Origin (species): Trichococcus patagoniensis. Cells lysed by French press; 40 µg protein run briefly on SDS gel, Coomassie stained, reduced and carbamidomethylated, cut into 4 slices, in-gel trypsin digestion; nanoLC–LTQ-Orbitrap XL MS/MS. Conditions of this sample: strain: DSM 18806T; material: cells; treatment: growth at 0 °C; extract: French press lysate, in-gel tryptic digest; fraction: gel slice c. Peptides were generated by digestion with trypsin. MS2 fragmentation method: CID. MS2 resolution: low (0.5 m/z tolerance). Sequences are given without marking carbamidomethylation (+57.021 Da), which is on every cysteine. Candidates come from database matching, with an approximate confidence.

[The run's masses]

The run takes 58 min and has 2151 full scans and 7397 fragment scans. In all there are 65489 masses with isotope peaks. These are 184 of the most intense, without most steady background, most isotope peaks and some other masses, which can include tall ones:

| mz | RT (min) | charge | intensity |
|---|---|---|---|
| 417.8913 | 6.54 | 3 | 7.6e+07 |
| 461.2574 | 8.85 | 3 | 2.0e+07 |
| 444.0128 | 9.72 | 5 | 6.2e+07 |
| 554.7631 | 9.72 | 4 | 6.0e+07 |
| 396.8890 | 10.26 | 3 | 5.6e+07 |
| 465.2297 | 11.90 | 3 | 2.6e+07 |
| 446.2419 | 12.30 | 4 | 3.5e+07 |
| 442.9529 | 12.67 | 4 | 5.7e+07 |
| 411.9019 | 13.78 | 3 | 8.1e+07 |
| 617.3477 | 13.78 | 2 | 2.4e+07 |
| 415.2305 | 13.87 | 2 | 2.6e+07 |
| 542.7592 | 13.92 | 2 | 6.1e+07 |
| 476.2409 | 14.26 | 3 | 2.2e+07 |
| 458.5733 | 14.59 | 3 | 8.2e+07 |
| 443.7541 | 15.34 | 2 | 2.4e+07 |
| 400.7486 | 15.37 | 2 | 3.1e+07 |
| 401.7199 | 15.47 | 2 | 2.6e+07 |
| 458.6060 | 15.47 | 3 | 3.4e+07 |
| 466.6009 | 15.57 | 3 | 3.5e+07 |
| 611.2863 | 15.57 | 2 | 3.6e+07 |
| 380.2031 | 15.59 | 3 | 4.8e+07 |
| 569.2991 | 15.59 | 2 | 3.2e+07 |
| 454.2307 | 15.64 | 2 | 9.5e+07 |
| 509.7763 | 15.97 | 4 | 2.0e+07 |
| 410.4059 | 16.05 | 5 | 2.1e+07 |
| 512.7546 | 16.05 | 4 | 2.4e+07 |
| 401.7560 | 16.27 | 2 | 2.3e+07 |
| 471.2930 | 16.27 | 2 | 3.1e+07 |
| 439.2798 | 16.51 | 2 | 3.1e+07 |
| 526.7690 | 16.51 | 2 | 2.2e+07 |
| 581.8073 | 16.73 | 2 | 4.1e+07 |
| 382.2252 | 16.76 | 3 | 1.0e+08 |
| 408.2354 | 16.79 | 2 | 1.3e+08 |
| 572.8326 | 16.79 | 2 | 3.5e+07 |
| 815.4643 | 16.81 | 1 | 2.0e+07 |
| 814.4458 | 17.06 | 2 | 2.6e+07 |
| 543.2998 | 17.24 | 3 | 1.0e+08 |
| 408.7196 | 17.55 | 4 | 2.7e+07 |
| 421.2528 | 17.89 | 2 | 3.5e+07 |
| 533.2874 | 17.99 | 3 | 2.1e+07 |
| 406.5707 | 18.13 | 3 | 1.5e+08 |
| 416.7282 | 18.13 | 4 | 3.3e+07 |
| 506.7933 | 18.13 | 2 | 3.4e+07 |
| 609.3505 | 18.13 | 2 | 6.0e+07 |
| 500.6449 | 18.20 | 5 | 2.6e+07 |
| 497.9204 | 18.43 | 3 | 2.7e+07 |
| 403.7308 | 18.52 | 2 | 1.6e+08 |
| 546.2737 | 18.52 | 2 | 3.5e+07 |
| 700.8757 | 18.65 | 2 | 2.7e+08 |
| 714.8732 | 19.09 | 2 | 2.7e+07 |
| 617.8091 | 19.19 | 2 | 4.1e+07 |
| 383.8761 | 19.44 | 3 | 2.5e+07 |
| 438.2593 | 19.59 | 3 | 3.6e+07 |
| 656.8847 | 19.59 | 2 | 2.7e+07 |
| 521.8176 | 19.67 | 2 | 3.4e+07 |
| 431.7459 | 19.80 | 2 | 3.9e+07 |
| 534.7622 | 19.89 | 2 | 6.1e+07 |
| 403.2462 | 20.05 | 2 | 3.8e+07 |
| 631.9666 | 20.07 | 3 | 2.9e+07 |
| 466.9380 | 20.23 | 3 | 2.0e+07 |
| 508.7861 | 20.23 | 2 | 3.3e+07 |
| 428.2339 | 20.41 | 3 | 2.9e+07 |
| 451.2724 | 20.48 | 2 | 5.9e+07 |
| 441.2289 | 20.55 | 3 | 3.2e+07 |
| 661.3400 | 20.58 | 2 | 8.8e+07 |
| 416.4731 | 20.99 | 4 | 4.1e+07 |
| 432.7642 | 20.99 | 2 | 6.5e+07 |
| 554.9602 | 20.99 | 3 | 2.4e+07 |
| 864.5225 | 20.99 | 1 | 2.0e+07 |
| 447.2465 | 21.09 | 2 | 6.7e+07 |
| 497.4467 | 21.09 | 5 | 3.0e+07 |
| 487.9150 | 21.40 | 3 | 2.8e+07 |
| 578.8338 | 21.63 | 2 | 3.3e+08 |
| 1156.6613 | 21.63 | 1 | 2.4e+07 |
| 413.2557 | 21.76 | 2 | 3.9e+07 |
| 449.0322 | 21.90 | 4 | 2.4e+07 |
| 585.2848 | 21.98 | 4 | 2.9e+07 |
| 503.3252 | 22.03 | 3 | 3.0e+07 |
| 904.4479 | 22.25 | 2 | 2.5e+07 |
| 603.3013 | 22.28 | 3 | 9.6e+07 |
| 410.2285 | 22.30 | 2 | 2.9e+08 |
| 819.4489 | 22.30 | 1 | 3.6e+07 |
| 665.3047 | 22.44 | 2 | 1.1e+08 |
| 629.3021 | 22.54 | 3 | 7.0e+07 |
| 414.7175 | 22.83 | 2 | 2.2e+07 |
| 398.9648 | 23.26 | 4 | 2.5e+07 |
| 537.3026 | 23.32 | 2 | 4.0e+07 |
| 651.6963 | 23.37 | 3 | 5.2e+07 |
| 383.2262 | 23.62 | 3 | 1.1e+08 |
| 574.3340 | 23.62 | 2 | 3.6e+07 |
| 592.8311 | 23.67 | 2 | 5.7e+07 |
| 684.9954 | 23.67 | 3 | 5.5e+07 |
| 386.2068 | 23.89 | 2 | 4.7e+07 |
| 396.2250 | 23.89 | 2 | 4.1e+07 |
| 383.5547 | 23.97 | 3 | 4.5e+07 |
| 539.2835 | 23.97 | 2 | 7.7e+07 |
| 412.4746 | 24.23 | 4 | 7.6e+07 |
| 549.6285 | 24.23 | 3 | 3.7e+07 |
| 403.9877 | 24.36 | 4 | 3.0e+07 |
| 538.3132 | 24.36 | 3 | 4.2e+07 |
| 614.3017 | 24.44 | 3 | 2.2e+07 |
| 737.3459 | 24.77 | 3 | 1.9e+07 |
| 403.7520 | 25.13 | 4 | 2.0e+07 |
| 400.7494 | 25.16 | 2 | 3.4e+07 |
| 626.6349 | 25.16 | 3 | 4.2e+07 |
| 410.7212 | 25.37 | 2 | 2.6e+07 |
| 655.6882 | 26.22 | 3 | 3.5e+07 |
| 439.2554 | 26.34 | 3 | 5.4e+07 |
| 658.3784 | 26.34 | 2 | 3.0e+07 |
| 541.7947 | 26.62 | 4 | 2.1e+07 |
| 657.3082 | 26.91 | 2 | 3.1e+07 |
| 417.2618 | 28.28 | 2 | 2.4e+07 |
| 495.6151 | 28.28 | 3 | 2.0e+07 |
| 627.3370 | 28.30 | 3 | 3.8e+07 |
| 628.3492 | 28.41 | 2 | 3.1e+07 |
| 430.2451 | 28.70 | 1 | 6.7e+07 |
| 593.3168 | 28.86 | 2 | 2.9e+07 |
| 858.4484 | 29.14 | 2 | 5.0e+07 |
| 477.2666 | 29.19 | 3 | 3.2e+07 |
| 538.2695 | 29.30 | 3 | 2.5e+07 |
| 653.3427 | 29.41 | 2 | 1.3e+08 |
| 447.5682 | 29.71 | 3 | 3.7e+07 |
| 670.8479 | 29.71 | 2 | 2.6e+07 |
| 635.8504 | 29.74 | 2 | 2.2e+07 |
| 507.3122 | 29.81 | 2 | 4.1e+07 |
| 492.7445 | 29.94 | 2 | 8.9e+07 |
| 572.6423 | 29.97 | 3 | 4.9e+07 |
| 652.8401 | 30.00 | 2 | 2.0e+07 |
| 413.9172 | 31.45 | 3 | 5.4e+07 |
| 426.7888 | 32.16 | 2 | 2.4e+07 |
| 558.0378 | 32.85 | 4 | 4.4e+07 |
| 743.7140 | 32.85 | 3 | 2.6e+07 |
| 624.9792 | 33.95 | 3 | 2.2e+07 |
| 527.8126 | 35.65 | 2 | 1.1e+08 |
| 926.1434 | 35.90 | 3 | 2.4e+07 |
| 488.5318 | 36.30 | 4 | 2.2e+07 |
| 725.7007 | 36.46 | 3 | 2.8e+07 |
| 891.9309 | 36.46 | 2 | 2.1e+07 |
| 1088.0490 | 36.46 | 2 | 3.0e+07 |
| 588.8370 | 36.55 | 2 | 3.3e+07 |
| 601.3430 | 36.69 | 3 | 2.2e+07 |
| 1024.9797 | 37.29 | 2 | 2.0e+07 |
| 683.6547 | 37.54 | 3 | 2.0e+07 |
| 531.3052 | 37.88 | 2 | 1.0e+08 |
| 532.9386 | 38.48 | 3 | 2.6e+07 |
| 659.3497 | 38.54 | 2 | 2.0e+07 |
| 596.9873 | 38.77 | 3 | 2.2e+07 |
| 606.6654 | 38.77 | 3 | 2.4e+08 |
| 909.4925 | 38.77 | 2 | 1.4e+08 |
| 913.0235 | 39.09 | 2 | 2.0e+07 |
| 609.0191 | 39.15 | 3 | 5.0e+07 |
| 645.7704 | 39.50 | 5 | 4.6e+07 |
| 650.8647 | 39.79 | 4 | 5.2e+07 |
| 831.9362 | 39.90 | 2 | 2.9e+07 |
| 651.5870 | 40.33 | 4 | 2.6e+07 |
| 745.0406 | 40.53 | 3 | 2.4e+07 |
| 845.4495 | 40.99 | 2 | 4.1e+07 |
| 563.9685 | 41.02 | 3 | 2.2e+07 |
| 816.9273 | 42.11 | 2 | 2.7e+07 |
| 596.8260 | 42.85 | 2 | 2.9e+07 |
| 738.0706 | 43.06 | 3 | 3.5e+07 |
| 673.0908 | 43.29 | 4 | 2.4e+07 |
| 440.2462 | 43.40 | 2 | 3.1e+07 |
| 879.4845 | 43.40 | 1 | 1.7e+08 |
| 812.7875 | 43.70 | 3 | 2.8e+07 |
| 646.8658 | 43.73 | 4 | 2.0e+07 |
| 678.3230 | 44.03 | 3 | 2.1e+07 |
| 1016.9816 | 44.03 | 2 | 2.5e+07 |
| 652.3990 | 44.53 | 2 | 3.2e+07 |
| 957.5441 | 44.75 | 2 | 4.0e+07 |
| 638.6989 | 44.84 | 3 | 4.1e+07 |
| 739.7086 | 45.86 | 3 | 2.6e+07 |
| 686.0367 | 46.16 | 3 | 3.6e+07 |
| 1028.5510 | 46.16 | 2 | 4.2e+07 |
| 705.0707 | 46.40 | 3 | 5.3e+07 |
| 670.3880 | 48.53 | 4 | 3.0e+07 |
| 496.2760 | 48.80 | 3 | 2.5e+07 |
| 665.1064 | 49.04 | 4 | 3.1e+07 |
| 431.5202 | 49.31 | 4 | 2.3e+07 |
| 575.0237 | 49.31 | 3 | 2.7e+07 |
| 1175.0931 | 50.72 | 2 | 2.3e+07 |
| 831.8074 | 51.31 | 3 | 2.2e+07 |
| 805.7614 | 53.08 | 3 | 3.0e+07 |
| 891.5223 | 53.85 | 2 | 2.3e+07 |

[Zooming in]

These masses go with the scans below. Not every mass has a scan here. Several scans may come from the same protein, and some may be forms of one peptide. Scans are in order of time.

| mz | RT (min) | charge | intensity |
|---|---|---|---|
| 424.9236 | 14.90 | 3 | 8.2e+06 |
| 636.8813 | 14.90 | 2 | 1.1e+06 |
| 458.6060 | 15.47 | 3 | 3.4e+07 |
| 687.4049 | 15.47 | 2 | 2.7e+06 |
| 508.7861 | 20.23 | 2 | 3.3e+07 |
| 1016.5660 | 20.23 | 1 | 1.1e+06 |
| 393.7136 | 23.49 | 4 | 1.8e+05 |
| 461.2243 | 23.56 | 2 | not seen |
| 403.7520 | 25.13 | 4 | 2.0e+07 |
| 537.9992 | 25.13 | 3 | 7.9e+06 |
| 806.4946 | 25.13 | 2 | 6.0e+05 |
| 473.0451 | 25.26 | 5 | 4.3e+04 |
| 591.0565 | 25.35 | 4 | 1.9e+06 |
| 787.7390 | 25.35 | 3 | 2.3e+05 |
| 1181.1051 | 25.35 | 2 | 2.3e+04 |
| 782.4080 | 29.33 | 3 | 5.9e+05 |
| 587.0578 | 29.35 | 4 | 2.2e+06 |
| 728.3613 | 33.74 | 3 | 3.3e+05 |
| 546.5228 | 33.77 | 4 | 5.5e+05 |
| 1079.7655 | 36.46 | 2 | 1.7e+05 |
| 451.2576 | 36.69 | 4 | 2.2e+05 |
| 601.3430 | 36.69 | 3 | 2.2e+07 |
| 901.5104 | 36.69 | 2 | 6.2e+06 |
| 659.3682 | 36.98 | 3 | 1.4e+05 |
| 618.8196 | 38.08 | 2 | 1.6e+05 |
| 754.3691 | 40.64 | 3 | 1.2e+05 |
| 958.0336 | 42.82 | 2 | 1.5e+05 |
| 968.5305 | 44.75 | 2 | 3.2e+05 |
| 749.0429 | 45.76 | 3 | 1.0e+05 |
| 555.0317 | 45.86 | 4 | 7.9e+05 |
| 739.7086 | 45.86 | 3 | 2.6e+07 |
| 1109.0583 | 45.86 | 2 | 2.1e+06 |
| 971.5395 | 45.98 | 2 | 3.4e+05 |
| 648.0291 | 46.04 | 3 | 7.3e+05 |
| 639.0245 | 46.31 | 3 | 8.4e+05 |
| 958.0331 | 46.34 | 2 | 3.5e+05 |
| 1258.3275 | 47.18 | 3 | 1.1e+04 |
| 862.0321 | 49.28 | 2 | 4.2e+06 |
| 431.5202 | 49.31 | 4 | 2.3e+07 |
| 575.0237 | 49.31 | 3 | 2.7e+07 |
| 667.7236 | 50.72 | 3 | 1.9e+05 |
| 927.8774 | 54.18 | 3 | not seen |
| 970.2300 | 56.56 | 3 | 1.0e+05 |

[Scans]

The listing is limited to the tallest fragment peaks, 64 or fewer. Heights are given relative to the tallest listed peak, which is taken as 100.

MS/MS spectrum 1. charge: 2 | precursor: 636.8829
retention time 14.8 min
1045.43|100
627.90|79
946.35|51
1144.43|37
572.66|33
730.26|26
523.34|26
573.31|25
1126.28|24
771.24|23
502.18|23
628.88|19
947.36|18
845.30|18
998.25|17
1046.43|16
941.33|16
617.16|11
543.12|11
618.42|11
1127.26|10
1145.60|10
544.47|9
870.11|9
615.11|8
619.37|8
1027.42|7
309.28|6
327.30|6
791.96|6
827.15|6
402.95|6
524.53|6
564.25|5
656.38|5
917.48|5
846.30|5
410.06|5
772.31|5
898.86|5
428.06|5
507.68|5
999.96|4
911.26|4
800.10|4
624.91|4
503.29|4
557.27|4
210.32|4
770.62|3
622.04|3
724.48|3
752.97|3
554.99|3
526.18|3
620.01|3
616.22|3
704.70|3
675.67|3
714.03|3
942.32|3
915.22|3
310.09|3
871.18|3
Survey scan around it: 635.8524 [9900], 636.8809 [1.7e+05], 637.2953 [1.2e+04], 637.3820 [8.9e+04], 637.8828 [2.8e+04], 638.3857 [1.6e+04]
Annotation:
402.95 y_4
410.06 b_4-18
428.06 b_4
502.18 y_5
503.29 y_5 iso1
523.34 y_10^2
526.18 b_5-17
543.12 b_5
572.66 y_11^2
617.16 y_6
627.90 p-18^2
730.26 y_7
771.24 b_7
772.31 b_7 iso1
845.30 y_8
846.30 y_8 iso1
941.33 b_9
942.32 b_9 iso1
946.35 y_9
947.36 y_9 iso1
998.25 b_10
1027.42 y_10-18
1045.43 y_10
1046.43 y_10 iso1
1144.43 y_11
1145.60 y_11 iso1
Top hit: KVVTDLDVAGKK
Match confidence: high, 99%
Next best: none close
Source protein: Phosphoglycerate kinase (pgk, A0A2T5IN96)

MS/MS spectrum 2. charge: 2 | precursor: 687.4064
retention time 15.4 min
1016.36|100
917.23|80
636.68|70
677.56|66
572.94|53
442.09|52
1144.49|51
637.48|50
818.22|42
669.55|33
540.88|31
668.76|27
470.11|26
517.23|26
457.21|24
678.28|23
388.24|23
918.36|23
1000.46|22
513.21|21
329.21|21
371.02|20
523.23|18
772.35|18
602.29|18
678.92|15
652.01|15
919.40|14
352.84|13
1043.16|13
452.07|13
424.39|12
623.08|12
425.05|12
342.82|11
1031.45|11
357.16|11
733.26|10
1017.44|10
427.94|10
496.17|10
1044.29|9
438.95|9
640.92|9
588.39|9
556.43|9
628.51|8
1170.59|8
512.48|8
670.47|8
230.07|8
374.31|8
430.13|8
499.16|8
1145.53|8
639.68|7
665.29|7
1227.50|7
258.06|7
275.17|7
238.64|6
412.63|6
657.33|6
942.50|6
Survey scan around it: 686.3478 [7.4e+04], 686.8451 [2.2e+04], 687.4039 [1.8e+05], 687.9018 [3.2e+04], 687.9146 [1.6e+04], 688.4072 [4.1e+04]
Annotation:
230.07 b_2
258.06 y_3-17
275.17 y_3
329.21 b_6^2
357.16 y_4-17
374.31 y_4
457.21 b_4
556.43 b_5
572.94 y_11^2
602.29 y_6
636.68 y_12^2
657.33 b_6
678.28 p-18^2
772.35 b_7
818.22 y_8
917.23 y_9
918.36 y_9 iso1
1000.46 b_9
1016.36 y_10
1017.44 y_10 iso1
1144.49 y_11
1145.53 y_11 iso1
1170.59 b_11
1227.50 b_12
Top hit: TKKVVTDLDVAGK
Match confidence: high, 99%
Next best: none close
Source protein: Phosphoglycerate kinase (pgk, A0A2T5IN96)

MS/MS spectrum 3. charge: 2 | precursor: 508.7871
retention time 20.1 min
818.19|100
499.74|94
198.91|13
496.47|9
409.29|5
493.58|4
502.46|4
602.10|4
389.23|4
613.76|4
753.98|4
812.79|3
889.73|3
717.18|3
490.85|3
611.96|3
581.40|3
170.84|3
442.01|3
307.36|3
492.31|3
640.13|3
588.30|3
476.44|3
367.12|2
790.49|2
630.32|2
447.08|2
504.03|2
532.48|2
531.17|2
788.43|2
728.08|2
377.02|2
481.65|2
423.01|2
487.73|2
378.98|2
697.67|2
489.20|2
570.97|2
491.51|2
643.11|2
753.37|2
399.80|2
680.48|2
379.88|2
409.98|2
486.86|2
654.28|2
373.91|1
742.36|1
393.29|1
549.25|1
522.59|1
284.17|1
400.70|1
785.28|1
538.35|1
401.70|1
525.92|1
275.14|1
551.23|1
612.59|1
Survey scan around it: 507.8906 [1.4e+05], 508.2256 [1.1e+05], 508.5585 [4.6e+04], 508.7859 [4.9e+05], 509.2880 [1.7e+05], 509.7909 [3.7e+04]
Relative to scan 2, the neutral mass is about 357.24 Da lighter. Recurring here: scan 2's y_6 and y_8. Moved by the same mass: scan 2's b_5 to 198.91 (b_2 here).
Annotation:
170.84 a_2
198.91 b_2
499.74 p-18^2
602.10 y_6
717.18 y_7
818.19 y_8
Top hit: VVTDLDVAGK
Match confidence: high, 98%
Next best: none close
Source protein: Phosphoglycerate kinase (pgk, A0A2T5IN96)

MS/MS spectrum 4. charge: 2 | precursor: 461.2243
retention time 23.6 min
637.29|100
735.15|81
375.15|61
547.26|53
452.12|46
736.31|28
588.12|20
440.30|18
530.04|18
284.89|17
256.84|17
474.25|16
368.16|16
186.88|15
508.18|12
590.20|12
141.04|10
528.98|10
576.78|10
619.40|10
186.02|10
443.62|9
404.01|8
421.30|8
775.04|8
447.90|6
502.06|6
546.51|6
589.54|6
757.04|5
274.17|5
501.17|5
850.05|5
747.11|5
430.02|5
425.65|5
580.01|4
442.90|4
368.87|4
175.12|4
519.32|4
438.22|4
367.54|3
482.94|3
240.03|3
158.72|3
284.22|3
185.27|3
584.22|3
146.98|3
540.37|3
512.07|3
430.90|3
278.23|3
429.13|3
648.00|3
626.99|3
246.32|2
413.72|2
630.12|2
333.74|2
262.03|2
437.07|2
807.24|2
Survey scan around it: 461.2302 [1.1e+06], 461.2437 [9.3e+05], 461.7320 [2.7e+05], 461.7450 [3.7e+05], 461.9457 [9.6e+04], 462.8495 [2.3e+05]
Annotation:
146.98 y_1
186.88 b_2
368.16 y_6^2
375.15 y_3
430.02 b_4-18
447.90 b_4
452.12 p-18^2
474.25 y_4
528.98 b_5-18
530.04 b_5-17
547.26 b_5
588.12 y_5
735.15 y_6
736.31 y_6 iso1
775.04 b_7
Top hit: ADFNVPMK
Match confidence: fairly high, 90%
Next best: none close
Source protein: Phosphoglycerate kinase (pgk, A0A2T5IN96)

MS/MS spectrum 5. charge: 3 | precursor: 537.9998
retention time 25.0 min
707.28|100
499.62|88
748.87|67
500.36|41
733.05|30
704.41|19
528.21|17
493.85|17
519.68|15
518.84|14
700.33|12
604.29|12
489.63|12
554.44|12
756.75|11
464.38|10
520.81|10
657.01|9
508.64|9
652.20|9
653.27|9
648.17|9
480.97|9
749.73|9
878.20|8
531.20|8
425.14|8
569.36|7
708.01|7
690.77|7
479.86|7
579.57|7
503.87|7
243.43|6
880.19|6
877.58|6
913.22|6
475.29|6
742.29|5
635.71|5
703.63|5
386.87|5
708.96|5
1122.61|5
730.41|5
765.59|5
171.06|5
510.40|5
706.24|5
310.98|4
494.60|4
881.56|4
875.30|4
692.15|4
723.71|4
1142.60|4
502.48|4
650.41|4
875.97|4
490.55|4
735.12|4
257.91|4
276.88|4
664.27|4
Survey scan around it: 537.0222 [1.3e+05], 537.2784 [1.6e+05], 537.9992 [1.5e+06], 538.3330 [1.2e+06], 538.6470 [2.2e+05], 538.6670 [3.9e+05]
Annotation:
171.06 a_2
499.62 b_10^2
528.21 b_5
604.29 b_12-18^2
648.17 y_12-18^2
657.01 y_12^2
707.28 y_13^2
756.75 y_14^2
Top hit: VVTDLDVAGKKVLVR
Match confidence: fairly high, 85%
Next best: something unlisted - very low, 15%
Source protein: Phosphoglycerate kinase (pgk, A0A2T5IN96)

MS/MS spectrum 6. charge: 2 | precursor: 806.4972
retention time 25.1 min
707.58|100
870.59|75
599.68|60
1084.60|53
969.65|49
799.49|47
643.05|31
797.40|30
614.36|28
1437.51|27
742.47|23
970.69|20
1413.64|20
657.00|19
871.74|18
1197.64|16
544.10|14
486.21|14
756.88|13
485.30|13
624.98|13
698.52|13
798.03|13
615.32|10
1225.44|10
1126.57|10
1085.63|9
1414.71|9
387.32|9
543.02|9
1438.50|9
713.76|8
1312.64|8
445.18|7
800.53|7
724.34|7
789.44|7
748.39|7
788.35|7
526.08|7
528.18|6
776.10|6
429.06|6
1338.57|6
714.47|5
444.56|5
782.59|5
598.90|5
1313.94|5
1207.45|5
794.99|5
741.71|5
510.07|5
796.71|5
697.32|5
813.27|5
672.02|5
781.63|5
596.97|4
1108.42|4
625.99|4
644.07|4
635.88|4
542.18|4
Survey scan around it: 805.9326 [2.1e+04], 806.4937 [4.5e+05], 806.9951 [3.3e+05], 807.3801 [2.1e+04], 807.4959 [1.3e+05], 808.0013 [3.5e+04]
The same neutral mass as scan 5, in a different charge state and at about the same time. Shared peaks include that scan's b_5, y_12^2, y_13^2 and y_14^2.
Annotation:
387.32 y_3
485.30 y_9^2
486.21 y_4
510.07 b_5-18
528.18 b_5
543.02 y_10^2
599.68 y_11^2
614.36 y_5
643.05 b_6
644.07 b_6 iso1
657.00 y_12^2
698.52 y_13-18^2
707.58 y_13^2
742.47 y_6
756.88 y_14^2
782.59 y_7-17
797.40 p-18^2
799.49 y_7
800.53 y_7 iso1
813.27 b_8
870.59 y_8
871.74 y_8 iso1
969.65 y_9
970.69 y_9 iso1
1084.60 y_10
1085.63 y_10 iso1
1108.42 b_11-18
1126.57 b_11
1197.64 y_11
1225.44 b_12
1312.64 y_12
1338.57 b_13
1413.64 y_13
1414.71 y_13 iso1
Top hit: VVTDLDVAGKKVLVR
Match confidence: high, 99%
Next best: none close
Source protein: Phosphoglycerate kinase (pgk, A0A2T5IN96)

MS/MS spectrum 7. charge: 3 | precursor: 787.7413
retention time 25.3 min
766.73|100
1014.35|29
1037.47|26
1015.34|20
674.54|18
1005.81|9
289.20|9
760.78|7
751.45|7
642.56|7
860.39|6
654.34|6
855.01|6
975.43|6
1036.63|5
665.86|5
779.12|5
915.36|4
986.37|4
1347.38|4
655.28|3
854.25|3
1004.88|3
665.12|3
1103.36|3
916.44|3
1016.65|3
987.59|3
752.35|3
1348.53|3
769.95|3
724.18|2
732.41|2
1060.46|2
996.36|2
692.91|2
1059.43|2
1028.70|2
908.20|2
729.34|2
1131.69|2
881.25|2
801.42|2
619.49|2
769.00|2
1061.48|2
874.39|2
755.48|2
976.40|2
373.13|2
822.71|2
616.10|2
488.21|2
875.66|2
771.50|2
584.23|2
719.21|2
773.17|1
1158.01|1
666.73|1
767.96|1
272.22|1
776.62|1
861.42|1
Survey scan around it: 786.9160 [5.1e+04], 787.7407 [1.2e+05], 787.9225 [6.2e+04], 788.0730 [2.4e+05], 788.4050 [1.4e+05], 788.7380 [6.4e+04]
Annotation:
289.20 y_2
654.34 b_6
655.28 b_6 iso1
674.54 y_12^2
732.41 y_6
751.45 b_13^2
854.25 y_15^2
860.39 y_8
861.42 y_8 iso1
915.36 b_8
916.44 b_8 iso1
975.43 y_9
976.40 y_9 iso1
1014.35 b_9
1015.34 b_9 iso1
1037.47 b_19^2
1103.36 y_10
1131.69 y_20^2
1347.38 y_12
1348.53 y_12 iso1
Top hit: VLVRADFNVPM(+15.99)KDGAITNDNR
Match confidence: high, 99%
Next best: none close
Source protein: Phosphoglycerate kinase (pgk, A0A2T5IN96)

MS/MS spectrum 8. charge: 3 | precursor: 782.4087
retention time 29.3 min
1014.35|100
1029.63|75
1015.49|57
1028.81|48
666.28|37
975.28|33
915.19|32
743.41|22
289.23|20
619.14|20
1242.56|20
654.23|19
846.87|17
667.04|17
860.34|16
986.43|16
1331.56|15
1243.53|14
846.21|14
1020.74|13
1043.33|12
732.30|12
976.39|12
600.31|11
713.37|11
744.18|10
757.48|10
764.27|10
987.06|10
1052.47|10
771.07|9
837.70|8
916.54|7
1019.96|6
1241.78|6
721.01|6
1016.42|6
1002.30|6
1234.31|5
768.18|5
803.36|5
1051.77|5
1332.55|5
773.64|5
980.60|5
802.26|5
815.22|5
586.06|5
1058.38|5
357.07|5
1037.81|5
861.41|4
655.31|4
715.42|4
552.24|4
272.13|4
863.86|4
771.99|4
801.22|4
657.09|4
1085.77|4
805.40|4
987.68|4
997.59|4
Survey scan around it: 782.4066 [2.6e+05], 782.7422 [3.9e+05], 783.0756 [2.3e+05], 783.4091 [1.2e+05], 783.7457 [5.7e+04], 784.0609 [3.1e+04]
Compared with scan 7, this peptide measures about 16.00 Da lighter. The peaks in common include that scan's b_6, b_8, b_9, y_2, y_6, y_8 and y_9. Shifted by that mass, divided by the ion's charge: scan 7's b_13^2 to 743.41, y_12 to 1331.56, y_12^2 to 666.28.
Annotation:
289.23 y_2
552.24 y_10^2
619.14 y_5
654.23 b_6
655.31 b_6 iso1
666.28 y_12^2
732.30 y_6
743.41 b_13^2
764.27 y_14-17^2 or y_14-18^2
801.22 b_7
803.36 y_7
846.87 y_15^2
860.34 y_8
861.41 y_8 iso1
863.86 b_16^2
915.19 b_8
975.28 y_9
976.39 y_9 iso1
986.43 a_9
1014.35 b_9
1015.49 b_9 iso1
1019.96 b_19-18^2
1028.81 b_19^2
1234.31 y_11
1242.56 b_11
1243.53 b_11 iso1
1331.56 y_12
1332.55 y_12 iso1
Top hit: VLVRADFNVPMKDGAITNDNR
Match confidence: high, 99%
Next best: none close
Source protein: Phosphoglycerate kinase (pgk, A0A2T5IN96)

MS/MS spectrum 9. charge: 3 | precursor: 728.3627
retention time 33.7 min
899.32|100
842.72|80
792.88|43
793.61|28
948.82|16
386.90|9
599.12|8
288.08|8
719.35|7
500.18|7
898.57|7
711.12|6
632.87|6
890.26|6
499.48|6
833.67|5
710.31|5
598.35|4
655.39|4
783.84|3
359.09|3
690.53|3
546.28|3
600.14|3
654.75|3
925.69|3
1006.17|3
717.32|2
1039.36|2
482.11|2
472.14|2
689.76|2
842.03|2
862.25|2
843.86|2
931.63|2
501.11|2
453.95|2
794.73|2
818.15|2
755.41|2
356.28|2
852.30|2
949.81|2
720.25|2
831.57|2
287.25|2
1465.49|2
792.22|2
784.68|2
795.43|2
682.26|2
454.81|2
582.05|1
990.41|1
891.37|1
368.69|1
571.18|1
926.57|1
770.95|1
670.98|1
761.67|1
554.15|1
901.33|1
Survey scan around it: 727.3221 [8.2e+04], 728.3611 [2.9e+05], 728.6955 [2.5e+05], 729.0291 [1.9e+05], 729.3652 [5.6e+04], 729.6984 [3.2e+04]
Annotation:
288.08 b_3
386.90 y_7-18^2 or b_4
482.11 b_5-18
500.18 b_5
501.11 b_5 iso1
546.28 y_5
599.12 b_6
600.14 b_6 iso1
654.75 y_11^2
710.31 y_12-18^2
719.35 y_12^2
783.84 y_13-18^2
792.88 y_13^2
842.72 y_14^2
899.32 y_15^2
948.82 y_16^2
1006.17 y_17^2
Top hit: DGDVLVFENTRFEDVDGKK
Match confidence: high, 99%
Next best: none close
Source protein: Phosphoglycerate kinase (pgk, A0A2T5IN96)

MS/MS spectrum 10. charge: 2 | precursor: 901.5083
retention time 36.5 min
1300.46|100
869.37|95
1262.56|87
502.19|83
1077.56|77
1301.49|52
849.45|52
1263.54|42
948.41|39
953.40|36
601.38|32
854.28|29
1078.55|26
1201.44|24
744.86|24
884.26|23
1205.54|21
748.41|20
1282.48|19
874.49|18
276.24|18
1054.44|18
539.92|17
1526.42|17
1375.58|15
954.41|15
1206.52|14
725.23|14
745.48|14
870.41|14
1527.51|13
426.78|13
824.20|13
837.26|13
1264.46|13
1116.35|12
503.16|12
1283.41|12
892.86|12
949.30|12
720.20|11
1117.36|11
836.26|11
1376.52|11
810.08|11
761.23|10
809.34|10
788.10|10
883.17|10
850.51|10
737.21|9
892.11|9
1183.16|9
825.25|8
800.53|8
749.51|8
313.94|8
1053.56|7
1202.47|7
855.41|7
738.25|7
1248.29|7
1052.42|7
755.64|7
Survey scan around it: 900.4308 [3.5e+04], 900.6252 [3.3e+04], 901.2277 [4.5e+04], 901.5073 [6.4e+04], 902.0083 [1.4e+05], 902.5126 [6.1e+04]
Annotation:
276.24 y_2
313.94 b_3
502.19 y_4
503.16 y_4 iso1
601.38 y_5 or b_11^2
725.23 b_7
744.86 y_13^2
748.41 y_6
749.51 y_6 iso1
800.53 y_14-18^2
809.34 y_14^2
837.26 b_8-17
849.45 y_7
850.51 y_7 iso1
854.28 b_8
855.41 b_8 iso1
948.41 y_8
949.30 y_8 iso1
953.40 b_9
954.41 b_9 iso1
1054.44 b_10
1077.56 y_9
1078.55 y_9 iso1
1201.44 b_11
1202.47 b_11 iso1
1205.54 y_10
1206.52 y_10 iso1
1262.56 y_11
1263.54 y_11 iso1
1300.46 b_12
1301.49 b_12 iso1
1375.58 y_12
1376.52 y_12 iso1
Top hit: LAELLGKEVTFVPETR
Match confidence: high, 99%
Next best: none close
Source protein: Phosphoglycerate kinase (pgk, A0A2T5IN96)

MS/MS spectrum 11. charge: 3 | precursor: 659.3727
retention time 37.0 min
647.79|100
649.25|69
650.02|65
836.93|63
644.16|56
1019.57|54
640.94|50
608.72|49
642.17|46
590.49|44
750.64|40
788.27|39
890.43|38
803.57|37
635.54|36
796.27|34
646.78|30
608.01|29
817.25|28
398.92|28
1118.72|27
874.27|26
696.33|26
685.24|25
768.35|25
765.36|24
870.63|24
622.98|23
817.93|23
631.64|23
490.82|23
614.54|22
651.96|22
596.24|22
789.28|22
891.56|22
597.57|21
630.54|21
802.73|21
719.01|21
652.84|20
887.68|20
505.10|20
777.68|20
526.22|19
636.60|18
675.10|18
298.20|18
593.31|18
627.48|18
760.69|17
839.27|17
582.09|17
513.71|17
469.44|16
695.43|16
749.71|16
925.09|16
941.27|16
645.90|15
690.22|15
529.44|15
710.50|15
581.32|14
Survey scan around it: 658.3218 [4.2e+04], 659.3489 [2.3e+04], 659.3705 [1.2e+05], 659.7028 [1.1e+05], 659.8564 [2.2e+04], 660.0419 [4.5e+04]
Annotation:
490.82 b_9^2
526.22 b_10^2
649.25 y_5
719.01 y_12^2
750.64 b_7
768.35 y_13^2
796.27 y_6
Top hit: ALKQVIPTEAEFPYTIR
Match confidence: fairly high, 90%
Next best: none close
Source protein: Polyribonucleotide nucleotidyltransferase (pnp, A0A2T5IRH4)

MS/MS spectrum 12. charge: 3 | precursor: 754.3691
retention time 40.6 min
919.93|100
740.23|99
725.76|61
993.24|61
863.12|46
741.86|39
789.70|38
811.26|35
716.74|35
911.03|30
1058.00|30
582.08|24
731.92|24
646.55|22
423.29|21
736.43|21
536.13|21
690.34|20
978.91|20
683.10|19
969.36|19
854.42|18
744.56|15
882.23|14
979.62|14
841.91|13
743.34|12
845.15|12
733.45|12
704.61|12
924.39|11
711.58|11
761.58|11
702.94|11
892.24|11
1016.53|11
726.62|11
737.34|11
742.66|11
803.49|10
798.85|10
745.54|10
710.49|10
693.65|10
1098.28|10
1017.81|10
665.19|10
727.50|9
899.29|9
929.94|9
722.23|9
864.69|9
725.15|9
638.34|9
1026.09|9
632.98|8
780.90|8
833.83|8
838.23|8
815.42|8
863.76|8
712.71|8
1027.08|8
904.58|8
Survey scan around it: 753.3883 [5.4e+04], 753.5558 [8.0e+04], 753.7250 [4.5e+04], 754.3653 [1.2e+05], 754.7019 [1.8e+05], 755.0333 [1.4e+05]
Annotation:
536.13 y_4
582.08 b_12^2
665.19 b_7
683.10 y_5
690.34 b_14^2
716.74 b_15-18^2
722.23 y_6-18
725.76 b_15^2
740.23 y_6
789.70 b_17^2
798.85 y_15^2
811.26 y_7
854.42 b_18-18^2
863.12 b_18^2
882.23 y_8
911.03 b_19-18^2
919.93 b_19^2
969.36 y_9
993.24 b_20^2
1058.00 b_21^2
1098.28 y_10
Top hit: AHAS(+27.99)NVGIASNLESAAGFLM(+15.99)EK
Match confidence: low, 55%
Next best: AHASNVGIAS(+27.99)NLESAAGFLM(+15.99)EK - very low, 25%; something unlisted - very low, 20%
Source protein: Phosphoglycerate kinase (pgk, A0A2T5IN96), if the peptide is right

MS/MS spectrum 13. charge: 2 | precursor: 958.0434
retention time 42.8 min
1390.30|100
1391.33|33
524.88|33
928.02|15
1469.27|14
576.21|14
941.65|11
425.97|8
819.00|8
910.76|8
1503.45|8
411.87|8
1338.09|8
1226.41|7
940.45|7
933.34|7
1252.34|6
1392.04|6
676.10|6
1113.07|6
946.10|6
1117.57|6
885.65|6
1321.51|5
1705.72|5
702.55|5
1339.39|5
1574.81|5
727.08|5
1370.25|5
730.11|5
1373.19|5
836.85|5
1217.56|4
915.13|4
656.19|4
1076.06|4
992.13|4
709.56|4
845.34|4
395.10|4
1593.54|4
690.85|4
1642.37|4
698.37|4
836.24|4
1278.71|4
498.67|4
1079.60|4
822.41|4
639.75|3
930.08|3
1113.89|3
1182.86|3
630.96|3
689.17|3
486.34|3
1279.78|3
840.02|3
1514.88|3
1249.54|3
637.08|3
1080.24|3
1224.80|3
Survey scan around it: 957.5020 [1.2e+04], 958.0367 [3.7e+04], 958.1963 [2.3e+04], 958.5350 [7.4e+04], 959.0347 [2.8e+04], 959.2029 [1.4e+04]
Annotation:
395.10 b_4-17
411.87 b_4
524.88 b_5
576.21 y_5
689.17 y_6
819.00 b_8-17
836.24 b_8
933.34 b_9-17
1226.41 b_11
1321.51 b_12-18
1339.39 b_12
1390.30 y_12
1391.33 y_12 iso1
1503.45 y_13
Top hit: IVQALPTINYLIENN(+0.98)AK
Match confidence: low, 50%
Next best: IVQALPTINYLIEN(+0.98)NAK - low, 45%
Source protein: Phosphoglycerate kinase (pgk, A0A2T5IN96)

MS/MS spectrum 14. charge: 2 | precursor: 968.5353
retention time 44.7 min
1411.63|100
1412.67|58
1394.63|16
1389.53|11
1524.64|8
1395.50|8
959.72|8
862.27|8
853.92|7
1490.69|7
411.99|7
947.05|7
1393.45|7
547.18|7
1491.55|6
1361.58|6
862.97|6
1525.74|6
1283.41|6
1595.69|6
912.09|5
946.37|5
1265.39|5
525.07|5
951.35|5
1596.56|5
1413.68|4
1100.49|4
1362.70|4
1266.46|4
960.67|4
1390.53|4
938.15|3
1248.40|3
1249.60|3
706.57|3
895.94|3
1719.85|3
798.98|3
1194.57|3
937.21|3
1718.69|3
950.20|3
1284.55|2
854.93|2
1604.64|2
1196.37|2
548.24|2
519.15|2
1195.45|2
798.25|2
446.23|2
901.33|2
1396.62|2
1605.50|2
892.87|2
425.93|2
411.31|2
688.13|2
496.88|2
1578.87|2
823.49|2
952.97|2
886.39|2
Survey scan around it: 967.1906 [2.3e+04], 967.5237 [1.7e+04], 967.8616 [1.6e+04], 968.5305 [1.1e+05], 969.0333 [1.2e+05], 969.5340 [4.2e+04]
Annotation: nothing assigned
Top hit: unidentified

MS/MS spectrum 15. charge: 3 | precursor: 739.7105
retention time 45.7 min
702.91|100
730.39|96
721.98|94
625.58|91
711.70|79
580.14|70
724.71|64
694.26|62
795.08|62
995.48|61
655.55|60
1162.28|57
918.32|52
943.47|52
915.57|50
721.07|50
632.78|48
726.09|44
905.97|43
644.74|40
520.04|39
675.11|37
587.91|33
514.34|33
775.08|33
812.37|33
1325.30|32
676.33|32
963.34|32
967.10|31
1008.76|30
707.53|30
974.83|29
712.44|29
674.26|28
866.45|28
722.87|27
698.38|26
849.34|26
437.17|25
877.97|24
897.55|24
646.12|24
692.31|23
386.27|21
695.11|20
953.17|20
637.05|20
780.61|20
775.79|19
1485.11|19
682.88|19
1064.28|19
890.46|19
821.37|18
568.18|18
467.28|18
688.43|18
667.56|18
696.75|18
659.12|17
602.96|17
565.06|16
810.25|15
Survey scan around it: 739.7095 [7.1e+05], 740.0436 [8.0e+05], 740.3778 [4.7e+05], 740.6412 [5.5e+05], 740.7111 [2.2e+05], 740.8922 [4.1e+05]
Annotation:
520.04 y_4
568.18 b_12^2
580.14 b_6
632.78 b_13^2
637.05 b_7
655.55 y_12^2
711.70 b_15^2
775.79 b_17^2
795.08 y_7
810.25 y_16-18^2
821.37 b_9
849.34 b_18^2 or y_8-17
866.45 y_8
905.97 b_19^2
953.17 y_9
1064.28 y_10-18 or y_21-18^2
Top hit: AHASNVGIASNLESAAGFLMEK
Match confidence: high, 99%
Next best: none close
Source protein: Phosphoglycerate kinase (pgk, A0A2T5IN96)

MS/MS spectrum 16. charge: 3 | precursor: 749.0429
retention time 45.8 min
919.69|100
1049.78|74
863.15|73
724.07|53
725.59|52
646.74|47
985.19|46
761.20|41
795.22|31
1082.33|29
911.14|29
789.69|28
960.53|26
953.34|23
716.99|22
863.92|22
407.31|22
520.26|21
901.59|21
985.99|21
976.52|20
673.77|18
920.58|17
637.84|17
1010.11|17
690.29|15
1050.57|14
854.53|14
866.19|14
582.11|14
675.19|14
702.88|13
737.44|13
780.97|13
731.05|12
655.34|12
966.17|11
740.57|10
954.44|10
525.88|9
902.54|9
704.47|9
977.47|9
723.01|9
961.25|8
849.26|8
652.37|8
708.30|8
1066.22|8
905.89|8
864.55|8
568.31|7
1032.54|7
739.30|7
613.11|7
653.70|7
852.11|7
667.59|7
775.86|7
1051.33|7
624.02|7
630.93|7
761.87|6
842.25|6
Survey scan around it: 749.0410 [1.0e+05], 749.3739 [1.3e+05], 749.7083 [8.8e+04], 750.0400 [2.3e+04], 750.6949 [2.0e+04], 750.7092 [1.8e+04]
Compared with scan 15, this peptide measures about 28.00 Da heavier. Recurring here: scan 15's y_4, y_7, y_8, y_9 and y_12^2. Moved by the same mass, divided by the ion's charge: that scan's b_12^2 to 582.11, b_13^2 to 646.74, b_17^2 to 789.69, b_19^2 to 919.69.
Annotation:
520.26 y_4
525.88 b_11^2
582.11 b_12^2
637.84 b_13-18^2
646.74 b_13^2
655.34 y_12^2
724.07 y_6
725.59 b_15^2 or y_21^3
761.20 b_16^2
780.97 b_17-18^2
789.69 b_17^2
795.22 y_7
863.15 b_18^2
866.19 y_8
919.69 b_19^2
953.34 y_9
954.44 y_9 iso1
976.52 b_20-18^2
985.19 b_20^2
1049.78 b_21^2
1082.33 y_10
Top hit: AHAS(+27.99)NVGIASNLESAAGFLMEK
Match confidence: low, 55%
Next best: AHASNVGIAS(+27.99)NLESAAGFLMEK - very low, 25%; something unlisted - very low, 20%
Source protein: Phosphoglycerate kinase (pgk, A0A2T5IN96), if the peptide is right

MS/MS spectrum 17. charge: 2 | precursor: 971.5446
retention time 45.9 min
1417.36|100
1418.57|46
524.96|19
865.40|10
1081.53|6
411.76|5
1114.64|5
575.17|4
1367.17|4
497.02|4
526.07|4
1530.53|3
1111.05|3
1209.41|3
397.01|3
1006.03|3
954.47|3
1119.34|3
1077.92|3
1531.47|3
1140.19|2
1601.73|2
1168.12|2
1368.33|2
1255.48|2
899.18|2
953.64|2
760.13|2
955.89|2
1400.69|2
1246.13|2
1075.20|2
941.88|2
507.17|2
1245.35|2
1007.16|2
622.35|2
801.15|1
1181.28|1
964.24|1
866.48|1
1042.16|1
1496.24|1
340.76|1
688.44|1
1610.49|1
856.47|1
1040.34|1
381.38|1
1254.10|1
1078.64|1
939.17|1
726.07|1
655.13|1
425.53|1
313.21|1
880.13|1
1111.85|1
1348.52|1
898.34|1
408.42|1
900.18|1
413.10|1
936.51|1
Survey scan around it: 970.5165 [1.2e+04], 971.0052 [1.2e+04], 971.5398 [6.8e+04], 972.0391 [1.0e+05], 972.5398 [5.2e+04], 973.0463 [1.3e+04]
Annotation:
411.76 b_4
497.02 a_5
524.96 b_5
526.07 b_5 iso1
575.17 y_5
865.40 y_15^2
1417.36 y_12
1530.53 y_13
1531.47 y_13 iso1
1601.73 y_14
Top hit: IVQALPT(+27.99)INYLIENNAK
Match confidence: fairly high, 85%
Next best: something unlisted - very low, 15%
Source protein: Phosphoglycerate kinase (pgk, A0A2T5IN96)

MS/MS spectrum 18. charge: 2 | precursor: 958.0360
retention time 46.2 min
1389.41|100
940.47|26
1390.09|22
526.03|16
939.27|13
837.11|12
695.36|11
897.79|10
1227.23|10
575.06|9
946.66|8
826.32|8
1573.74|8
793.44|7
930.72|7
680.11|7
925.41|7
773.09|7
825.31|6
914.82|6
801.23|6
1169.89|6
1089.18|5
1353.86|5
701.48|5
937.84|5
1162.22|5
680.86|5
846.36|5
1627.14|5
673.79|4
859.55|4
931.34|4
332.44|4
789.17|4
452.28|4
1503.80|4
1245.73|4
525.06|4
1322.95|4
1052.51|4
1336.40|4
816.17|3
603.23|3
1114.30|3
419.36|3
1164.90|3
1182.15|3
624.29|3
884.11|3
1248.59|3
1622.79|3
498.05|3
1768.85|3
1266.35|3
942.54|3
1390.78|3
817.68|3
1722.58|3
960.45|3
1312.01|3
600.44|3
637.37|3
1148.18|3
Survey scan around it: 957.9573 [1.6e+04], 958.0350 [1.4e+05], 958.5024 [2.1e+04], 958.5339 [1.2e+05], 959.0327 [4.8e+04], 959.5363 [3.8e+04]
Annotation:
498.05 a_5
526.03 b_5
575.06 y_5
695.36 y_12^2
801.23 y_7
837.11 b_8
1114.30 b_10
1227.23 b_11
1389.41 y_12
1573.74 y_14
1768.85 b_16
Top hit: IVQ(+0.98)ALPTINYLIENNAK
Match confidence: fairly high, 90%
Next best: none close
Source protein: Phosphoglycerate kinase (pgk, A0A2T5IN96)

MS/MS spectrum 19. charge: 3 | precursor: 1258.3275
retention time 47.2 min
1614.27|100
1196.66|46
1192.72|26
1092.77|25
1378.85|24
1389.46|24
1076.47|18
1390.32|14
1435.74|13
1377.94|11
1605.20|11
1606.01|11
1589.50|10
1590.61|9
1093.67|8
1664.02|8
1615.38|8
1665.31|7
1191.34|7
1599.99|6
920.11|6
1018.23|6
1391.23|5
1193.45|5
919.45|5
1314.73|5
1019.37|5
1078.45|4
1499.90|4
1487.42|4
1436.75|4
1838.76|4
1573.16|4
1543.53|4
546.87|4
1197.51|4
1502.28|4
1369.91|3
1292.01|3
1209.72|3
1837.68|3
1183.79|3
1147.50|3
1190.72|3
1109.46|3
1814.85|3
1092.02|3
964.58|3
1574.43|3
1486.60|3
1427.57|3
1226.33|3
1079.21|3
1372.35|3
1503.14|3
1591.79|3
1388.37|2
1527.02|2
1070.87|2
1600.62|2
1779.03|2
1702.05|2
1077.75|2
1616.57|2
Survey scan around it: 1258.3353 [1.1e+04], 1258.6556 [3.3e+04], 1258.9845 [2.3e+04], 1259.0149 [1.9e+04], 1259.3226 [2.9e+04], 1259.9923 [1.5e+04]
Annotation:
1018.23 b_9
1019.37 b_9 iso1
1076.47 y_29^3
1078.45 y_9
1092.77 y_19^2
1191.34 y_10
1192.72 b_22^2
1196.66 y_32^3
1377.94 y_25^2
1389.46 y_12
1390.32 y_12 iso1
1435.74 y_26^2
1486.60 b_27^2
1589.50 b_15
1590.61 b_15 iso1
1605.20 y_29-17^2 or y_29-18^2
1614.27 y_29^2
Top hit: ADFNVPMKDGAITNDNRIVQALPTINYLIENNAK
Match confidence: fairly high, 90%
Next best: none close
Source protein: Phosphoglycerate kinase (pgk, A0A2T5IN96)

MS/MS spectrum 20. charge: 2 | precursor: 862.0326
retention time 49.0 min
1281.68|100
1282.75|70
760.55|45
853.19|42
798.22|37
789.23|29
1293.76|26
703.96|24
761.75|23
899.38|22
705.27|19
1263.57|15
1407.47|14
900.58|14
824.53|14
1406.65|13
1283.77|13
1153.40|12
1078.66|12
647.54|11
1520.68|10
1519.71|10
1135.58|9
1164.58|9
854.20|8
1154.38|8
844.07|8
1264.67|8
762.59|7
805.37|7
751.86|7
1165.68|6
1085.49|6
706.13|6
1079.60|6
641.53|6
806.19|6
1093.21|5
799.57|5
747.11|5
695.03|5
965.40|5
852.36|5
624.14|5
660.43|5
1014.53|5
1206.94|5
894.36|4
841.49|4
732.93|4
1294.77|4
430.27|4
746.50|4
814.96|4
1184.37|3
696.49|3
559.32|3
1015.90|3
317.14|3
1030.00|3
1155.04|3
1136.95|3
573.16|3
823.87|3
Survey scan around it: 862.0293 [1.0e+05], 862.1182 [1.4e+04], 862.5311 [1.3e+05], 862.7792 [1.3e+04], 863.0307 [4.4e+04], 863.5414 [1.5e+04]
Annotation:
317.14 y_3
430.27 y_4
559.32 y_5
641.53 y_12^2
647.54 b_12^2
703.96 b_13^2
705.27 y_13^2
760.55 b_14^2
789.23 b_15^2
805.37 y_15^2
824.53 b_8
853.19 p-18^2
899.38 y_8
1014.53 y_9
1085.49 y_10
1164.58 b_11
1165.68 b_11 iso1
1263.57 y_12-18
1281.68 y_12
1282.75 y_12 iso1
1293.76 b_12
1294.77 b_12 iso1
1406.65 b_13
1407.47 b_13 iso1
1519.71 b_14
1520.68 b_14 iso1
Top hit: LSLKPVADRLAELLGK
Match confidence: high, 99%
Next best: none close
Source protein: Phosphoglycerate kinase (pgk, A0A2T5IN96)

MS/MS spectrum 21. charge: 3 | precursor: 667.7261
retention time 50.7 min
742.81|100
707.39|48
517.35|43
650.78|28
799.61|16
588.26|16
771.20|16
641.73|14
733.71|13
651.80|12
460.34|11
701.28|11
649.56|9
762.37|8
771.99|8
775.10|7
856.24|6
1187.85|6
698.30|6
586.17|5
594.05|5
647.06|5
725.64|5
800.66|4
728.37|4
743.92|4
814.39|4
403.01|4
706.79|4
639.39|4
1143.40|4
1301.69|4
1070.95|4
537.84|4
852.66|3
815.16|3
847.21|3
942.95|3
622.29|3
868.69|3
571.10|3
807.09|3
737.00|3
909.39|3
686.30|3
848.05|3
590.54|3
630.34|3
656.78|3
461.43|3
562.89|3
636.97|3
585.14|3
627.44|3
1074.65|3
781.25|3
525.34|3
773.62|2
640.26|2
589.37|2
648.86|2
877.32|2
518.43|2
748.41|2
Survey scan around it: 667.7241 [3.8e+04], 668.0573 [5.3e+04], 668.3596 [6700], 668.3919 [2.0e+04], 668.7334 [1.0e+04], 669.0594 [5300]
Annotation:
460.34 y_4 or b_5
517.35 y_5
518.43 y_5 iso1
588.26 y_6
650.78 b_12^2
701.28 y_7
707.39 b_13^2
742.81 b_14^2
762.37 b_15-18^2 or y_14-18^2
771.20 y_14^2 or b_15^2
1074.65 b_10
1187.85 b_11
Top hit: TALSSFRTPIILLAGGLDR
Match confidence: high, 99%
Next best: none close
Source protein: UDP-N-acetylmuramoylalanine--D-glutamate ligase (murD, A0A2T5IR27)

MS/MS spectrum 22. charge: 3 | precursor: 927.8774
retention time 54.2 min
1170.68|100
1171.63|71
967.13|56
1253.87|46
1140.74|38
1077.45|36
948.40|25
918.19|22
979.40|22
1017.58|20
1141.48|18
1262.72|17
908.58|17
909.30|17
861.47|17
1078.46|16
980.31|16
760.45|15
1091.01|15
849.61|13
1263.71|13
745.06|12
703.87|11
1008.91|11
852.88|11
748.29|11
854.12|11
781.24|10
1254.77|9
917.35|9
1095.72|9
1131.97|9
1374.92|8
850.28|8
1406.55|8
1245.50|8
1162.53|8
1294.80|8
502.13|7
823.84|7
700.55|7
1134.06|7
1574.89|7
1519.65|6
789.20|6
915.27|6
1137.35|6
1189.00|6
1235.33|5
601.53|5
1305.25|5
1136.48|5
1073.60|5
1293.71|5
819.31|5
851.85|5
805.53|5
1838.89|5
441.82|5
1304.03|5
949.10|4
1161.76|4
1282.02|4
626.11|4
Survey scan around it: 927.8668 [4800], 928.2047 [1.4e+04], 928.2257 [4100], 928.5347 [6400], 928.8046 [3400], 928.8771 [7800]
Compared with scan 10, the neutral mass is about 979.61 Da heavier. Shared peaks include scan 10's y_4, y_6, y_7, y_8, y_9, y_11 and y_13^2. Shifted by that mass: that scan's b_3 to 1293.71 (b_12 here).
Annotation:
502.13 y_4
703.87 b_13^2
745.06 y_13^2
748.29 y_6
760.45 b_14^2
789.20 b_15^2
849.61 y_7
852.88 b_16^2
861.47 y_23^3
908.58 b_17-18^2
917.35 b_17^2
948.40 y_8
967.13 b_18^2
979.40 y_17^2
1008.91 b_19-18^2 or b_19-17^2
1017.58 b_19^2
1077.45 y_9
1078.46 y_9 iso1
1091.01 b_20^2
1131.97 b_21-18^2 or b_21-17^2
1140.74 b_21^2
1161.76 y_21-18^2
1170.68 y_21^2
1189.00 b_22^2
1253.87 b_23^2
1262.72 y_11
1263.71 y_11 iso1
1293.71 b_12
1304.03 b_24^2
1406.55 b_13
1519.65 b_14
Top hit: LSLKPVADRLAELLGKEVTFVPETR
Match confidence: high, 99%
Next best: none close
Source protein: Phosphoglycerate kinase (pgk, A0A2T5IN96)

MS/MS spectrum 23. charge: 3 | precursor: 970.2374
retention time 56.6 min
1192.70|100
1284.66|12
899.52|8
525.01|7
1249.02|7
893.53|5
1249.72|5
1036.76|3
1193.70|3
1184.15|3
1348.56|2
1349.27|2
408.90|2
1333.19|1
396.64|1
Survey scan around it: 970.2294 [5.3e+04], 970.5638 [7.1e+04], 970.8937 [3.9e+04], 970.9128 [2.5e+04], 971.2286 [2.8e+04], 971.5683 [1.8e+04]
Annotation:
899.52 y_24^3
1192.70 y_21^2
1249.02 y_22^2
1284.66 y_23^2
1348.56 y_24^2
Top hit: IVQALPTINYLIENNAKVILFSHLGK
Match confidence: low, 60%
Next best: something unlisted - low, 40%
Source protein: Phosphoglycerate kinase (pgk, A0A2T5IN96), if the peptide is right

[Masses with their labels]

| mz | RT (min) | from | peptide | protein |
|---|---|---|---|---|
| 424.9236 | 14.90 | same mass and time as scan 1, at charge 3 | KVVTDLDVAGKK | pgk |
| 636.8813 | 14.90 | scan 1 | KVVTDLDVAGKK | pgk |
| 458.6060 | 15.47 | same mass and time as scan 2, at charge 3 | TKKVVTDLDVAGK | pgk |
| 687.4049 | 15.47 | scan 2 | TKKVVTDLDVAGK | pgk |
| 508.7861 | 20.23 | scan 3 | VVTDLDVAGK | pgk |
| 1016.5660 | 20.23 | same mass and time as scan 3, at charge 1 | VVTDLDVAGK | pgk |
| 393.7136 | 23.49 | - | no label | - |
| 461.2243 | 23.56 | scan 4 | ADFNVPMK | pgk |
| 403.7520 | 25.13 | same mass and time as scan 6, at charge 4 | VVTDLDVAGKKVLVR | pgk |
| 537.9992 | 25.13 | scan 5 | VVTDLDVAGKKVLVR | pgk |
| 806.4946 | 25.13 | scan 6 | VVTDLDVAGKKVLVR | pgk |
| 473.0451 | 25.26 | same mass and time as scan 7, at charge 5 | VLVRADFNVPM(+15.99)KDGAITNDNR | pgk |
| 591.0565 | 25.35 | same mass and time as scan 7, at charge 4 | VLVRADFNVPM(+15.99)KDGAITNDNR | pgk |
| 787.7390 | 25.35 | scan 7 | VLVRADFNVPM(+15.99)KDGAITNDNR | pgk |
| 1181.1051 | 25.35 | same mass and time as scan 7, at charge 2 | VLVRADFNVPM(+15.99)KDGAITNDNR | pgk |
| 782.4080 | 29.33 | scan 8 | VLVRADFNVPMKDGAITNDNR | pgk |
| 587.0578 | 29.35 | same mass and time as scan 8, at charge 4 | VLVRADFNVPMKDGAITNDNR | pgk |
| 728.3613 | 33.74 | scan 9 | DGDVLVFENTRFEDVDGKK | pgk |
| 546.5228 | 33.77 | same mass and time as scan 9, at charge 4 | DGDVLVFENTRFEDVDGKK | pgk |
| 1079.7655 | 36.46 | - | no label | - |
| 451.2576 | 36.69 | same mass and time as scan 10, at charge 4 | LAELLGKEVTFVPETR | pgk |
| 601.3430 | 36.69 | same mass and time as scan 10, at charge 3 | LAELLGKEVTFVPETR | pgk |
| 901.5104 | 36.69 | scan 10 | LAELLGKEVTFVPETR | pgk |
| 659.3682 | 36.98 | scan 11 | ALKQVIPTEAEFPYTIR | pnp |
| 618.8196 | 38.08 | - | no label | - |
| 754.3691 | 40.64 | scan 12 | AHAS(+27.99)NVGIASNLESAAGFLM(+15.99)EK (uncertain) | pgk, if the peptide is right |
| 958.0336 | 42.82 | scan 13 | IVQALPTINYLIENN(+0.98)AK (site uncertain) | pgk |
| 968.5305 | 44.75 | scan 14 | no label | - |
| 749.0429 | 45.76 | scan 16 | AHAS(+27.99)NVGIASNLESAAGFLMEK (uncertain) | pgk, if the peptide is right |
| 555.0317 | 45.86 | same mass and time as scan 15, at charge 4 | AHASNVGIASNLESAAGFLMEK | pgk |
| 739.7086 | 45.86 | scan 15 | AHASNVGIASNLESAAGFLMEK | pgk |
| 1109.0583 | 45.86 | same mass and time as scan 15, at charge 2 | AHASNVGIASNLESAAGFLMEK | pgk |
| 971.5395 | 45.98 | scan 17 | IVQALPT(+27.99)INYLIENNAK | pgk |
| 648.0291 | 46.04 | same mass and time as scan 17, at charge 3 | IVQALPT(+27.99)INYLIENNAK | pgk |
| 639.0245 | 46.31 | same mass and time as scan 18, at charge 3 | IVQ(+0.98)ALPTINYLIENNAK | pgk |
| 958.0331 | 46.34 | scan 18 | IVQ(+0.98)ALPTINYLIENNAK | pgk |
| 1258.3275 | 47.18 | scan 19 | ADFNVPMKDGAITNDNRIVQALPTINYLIENNAK | pgk |
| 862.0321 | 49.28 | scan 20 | LSLKPVADRLAELLGK | pgk |
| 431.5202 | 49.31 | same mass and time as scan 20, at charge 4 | LSLKPVADRLAELLGK | pgk |
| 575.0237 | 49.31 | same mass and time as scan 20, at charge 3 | LSLKPVADRLAELLGK | pgk |
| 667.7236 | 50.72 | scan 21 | TALSSFRTPIILLAGGLDR | murD |
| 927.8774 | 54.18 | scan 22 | LSLKPVADRLAELLGKEVTFVPETR | pgk |
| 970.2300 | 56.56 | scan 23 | IVQALPTINYLIENNAKVILFSHLGK (uncertain) | pgk, if the peptide is right |

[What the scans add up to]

- Scans 1, 2, 3, 4, 5, 6, 7, 8, 9, 10, 13, 15, 17, 18, 19, 20 and 22: 13 peptides of Phosphoglycerate kinase (pgk, A0A2T5IN96). These scans cover residues 2-53, 72-96, 109-127 and 157-178 of its 396 residues. Scans 12, 16 and 23 may belong here too.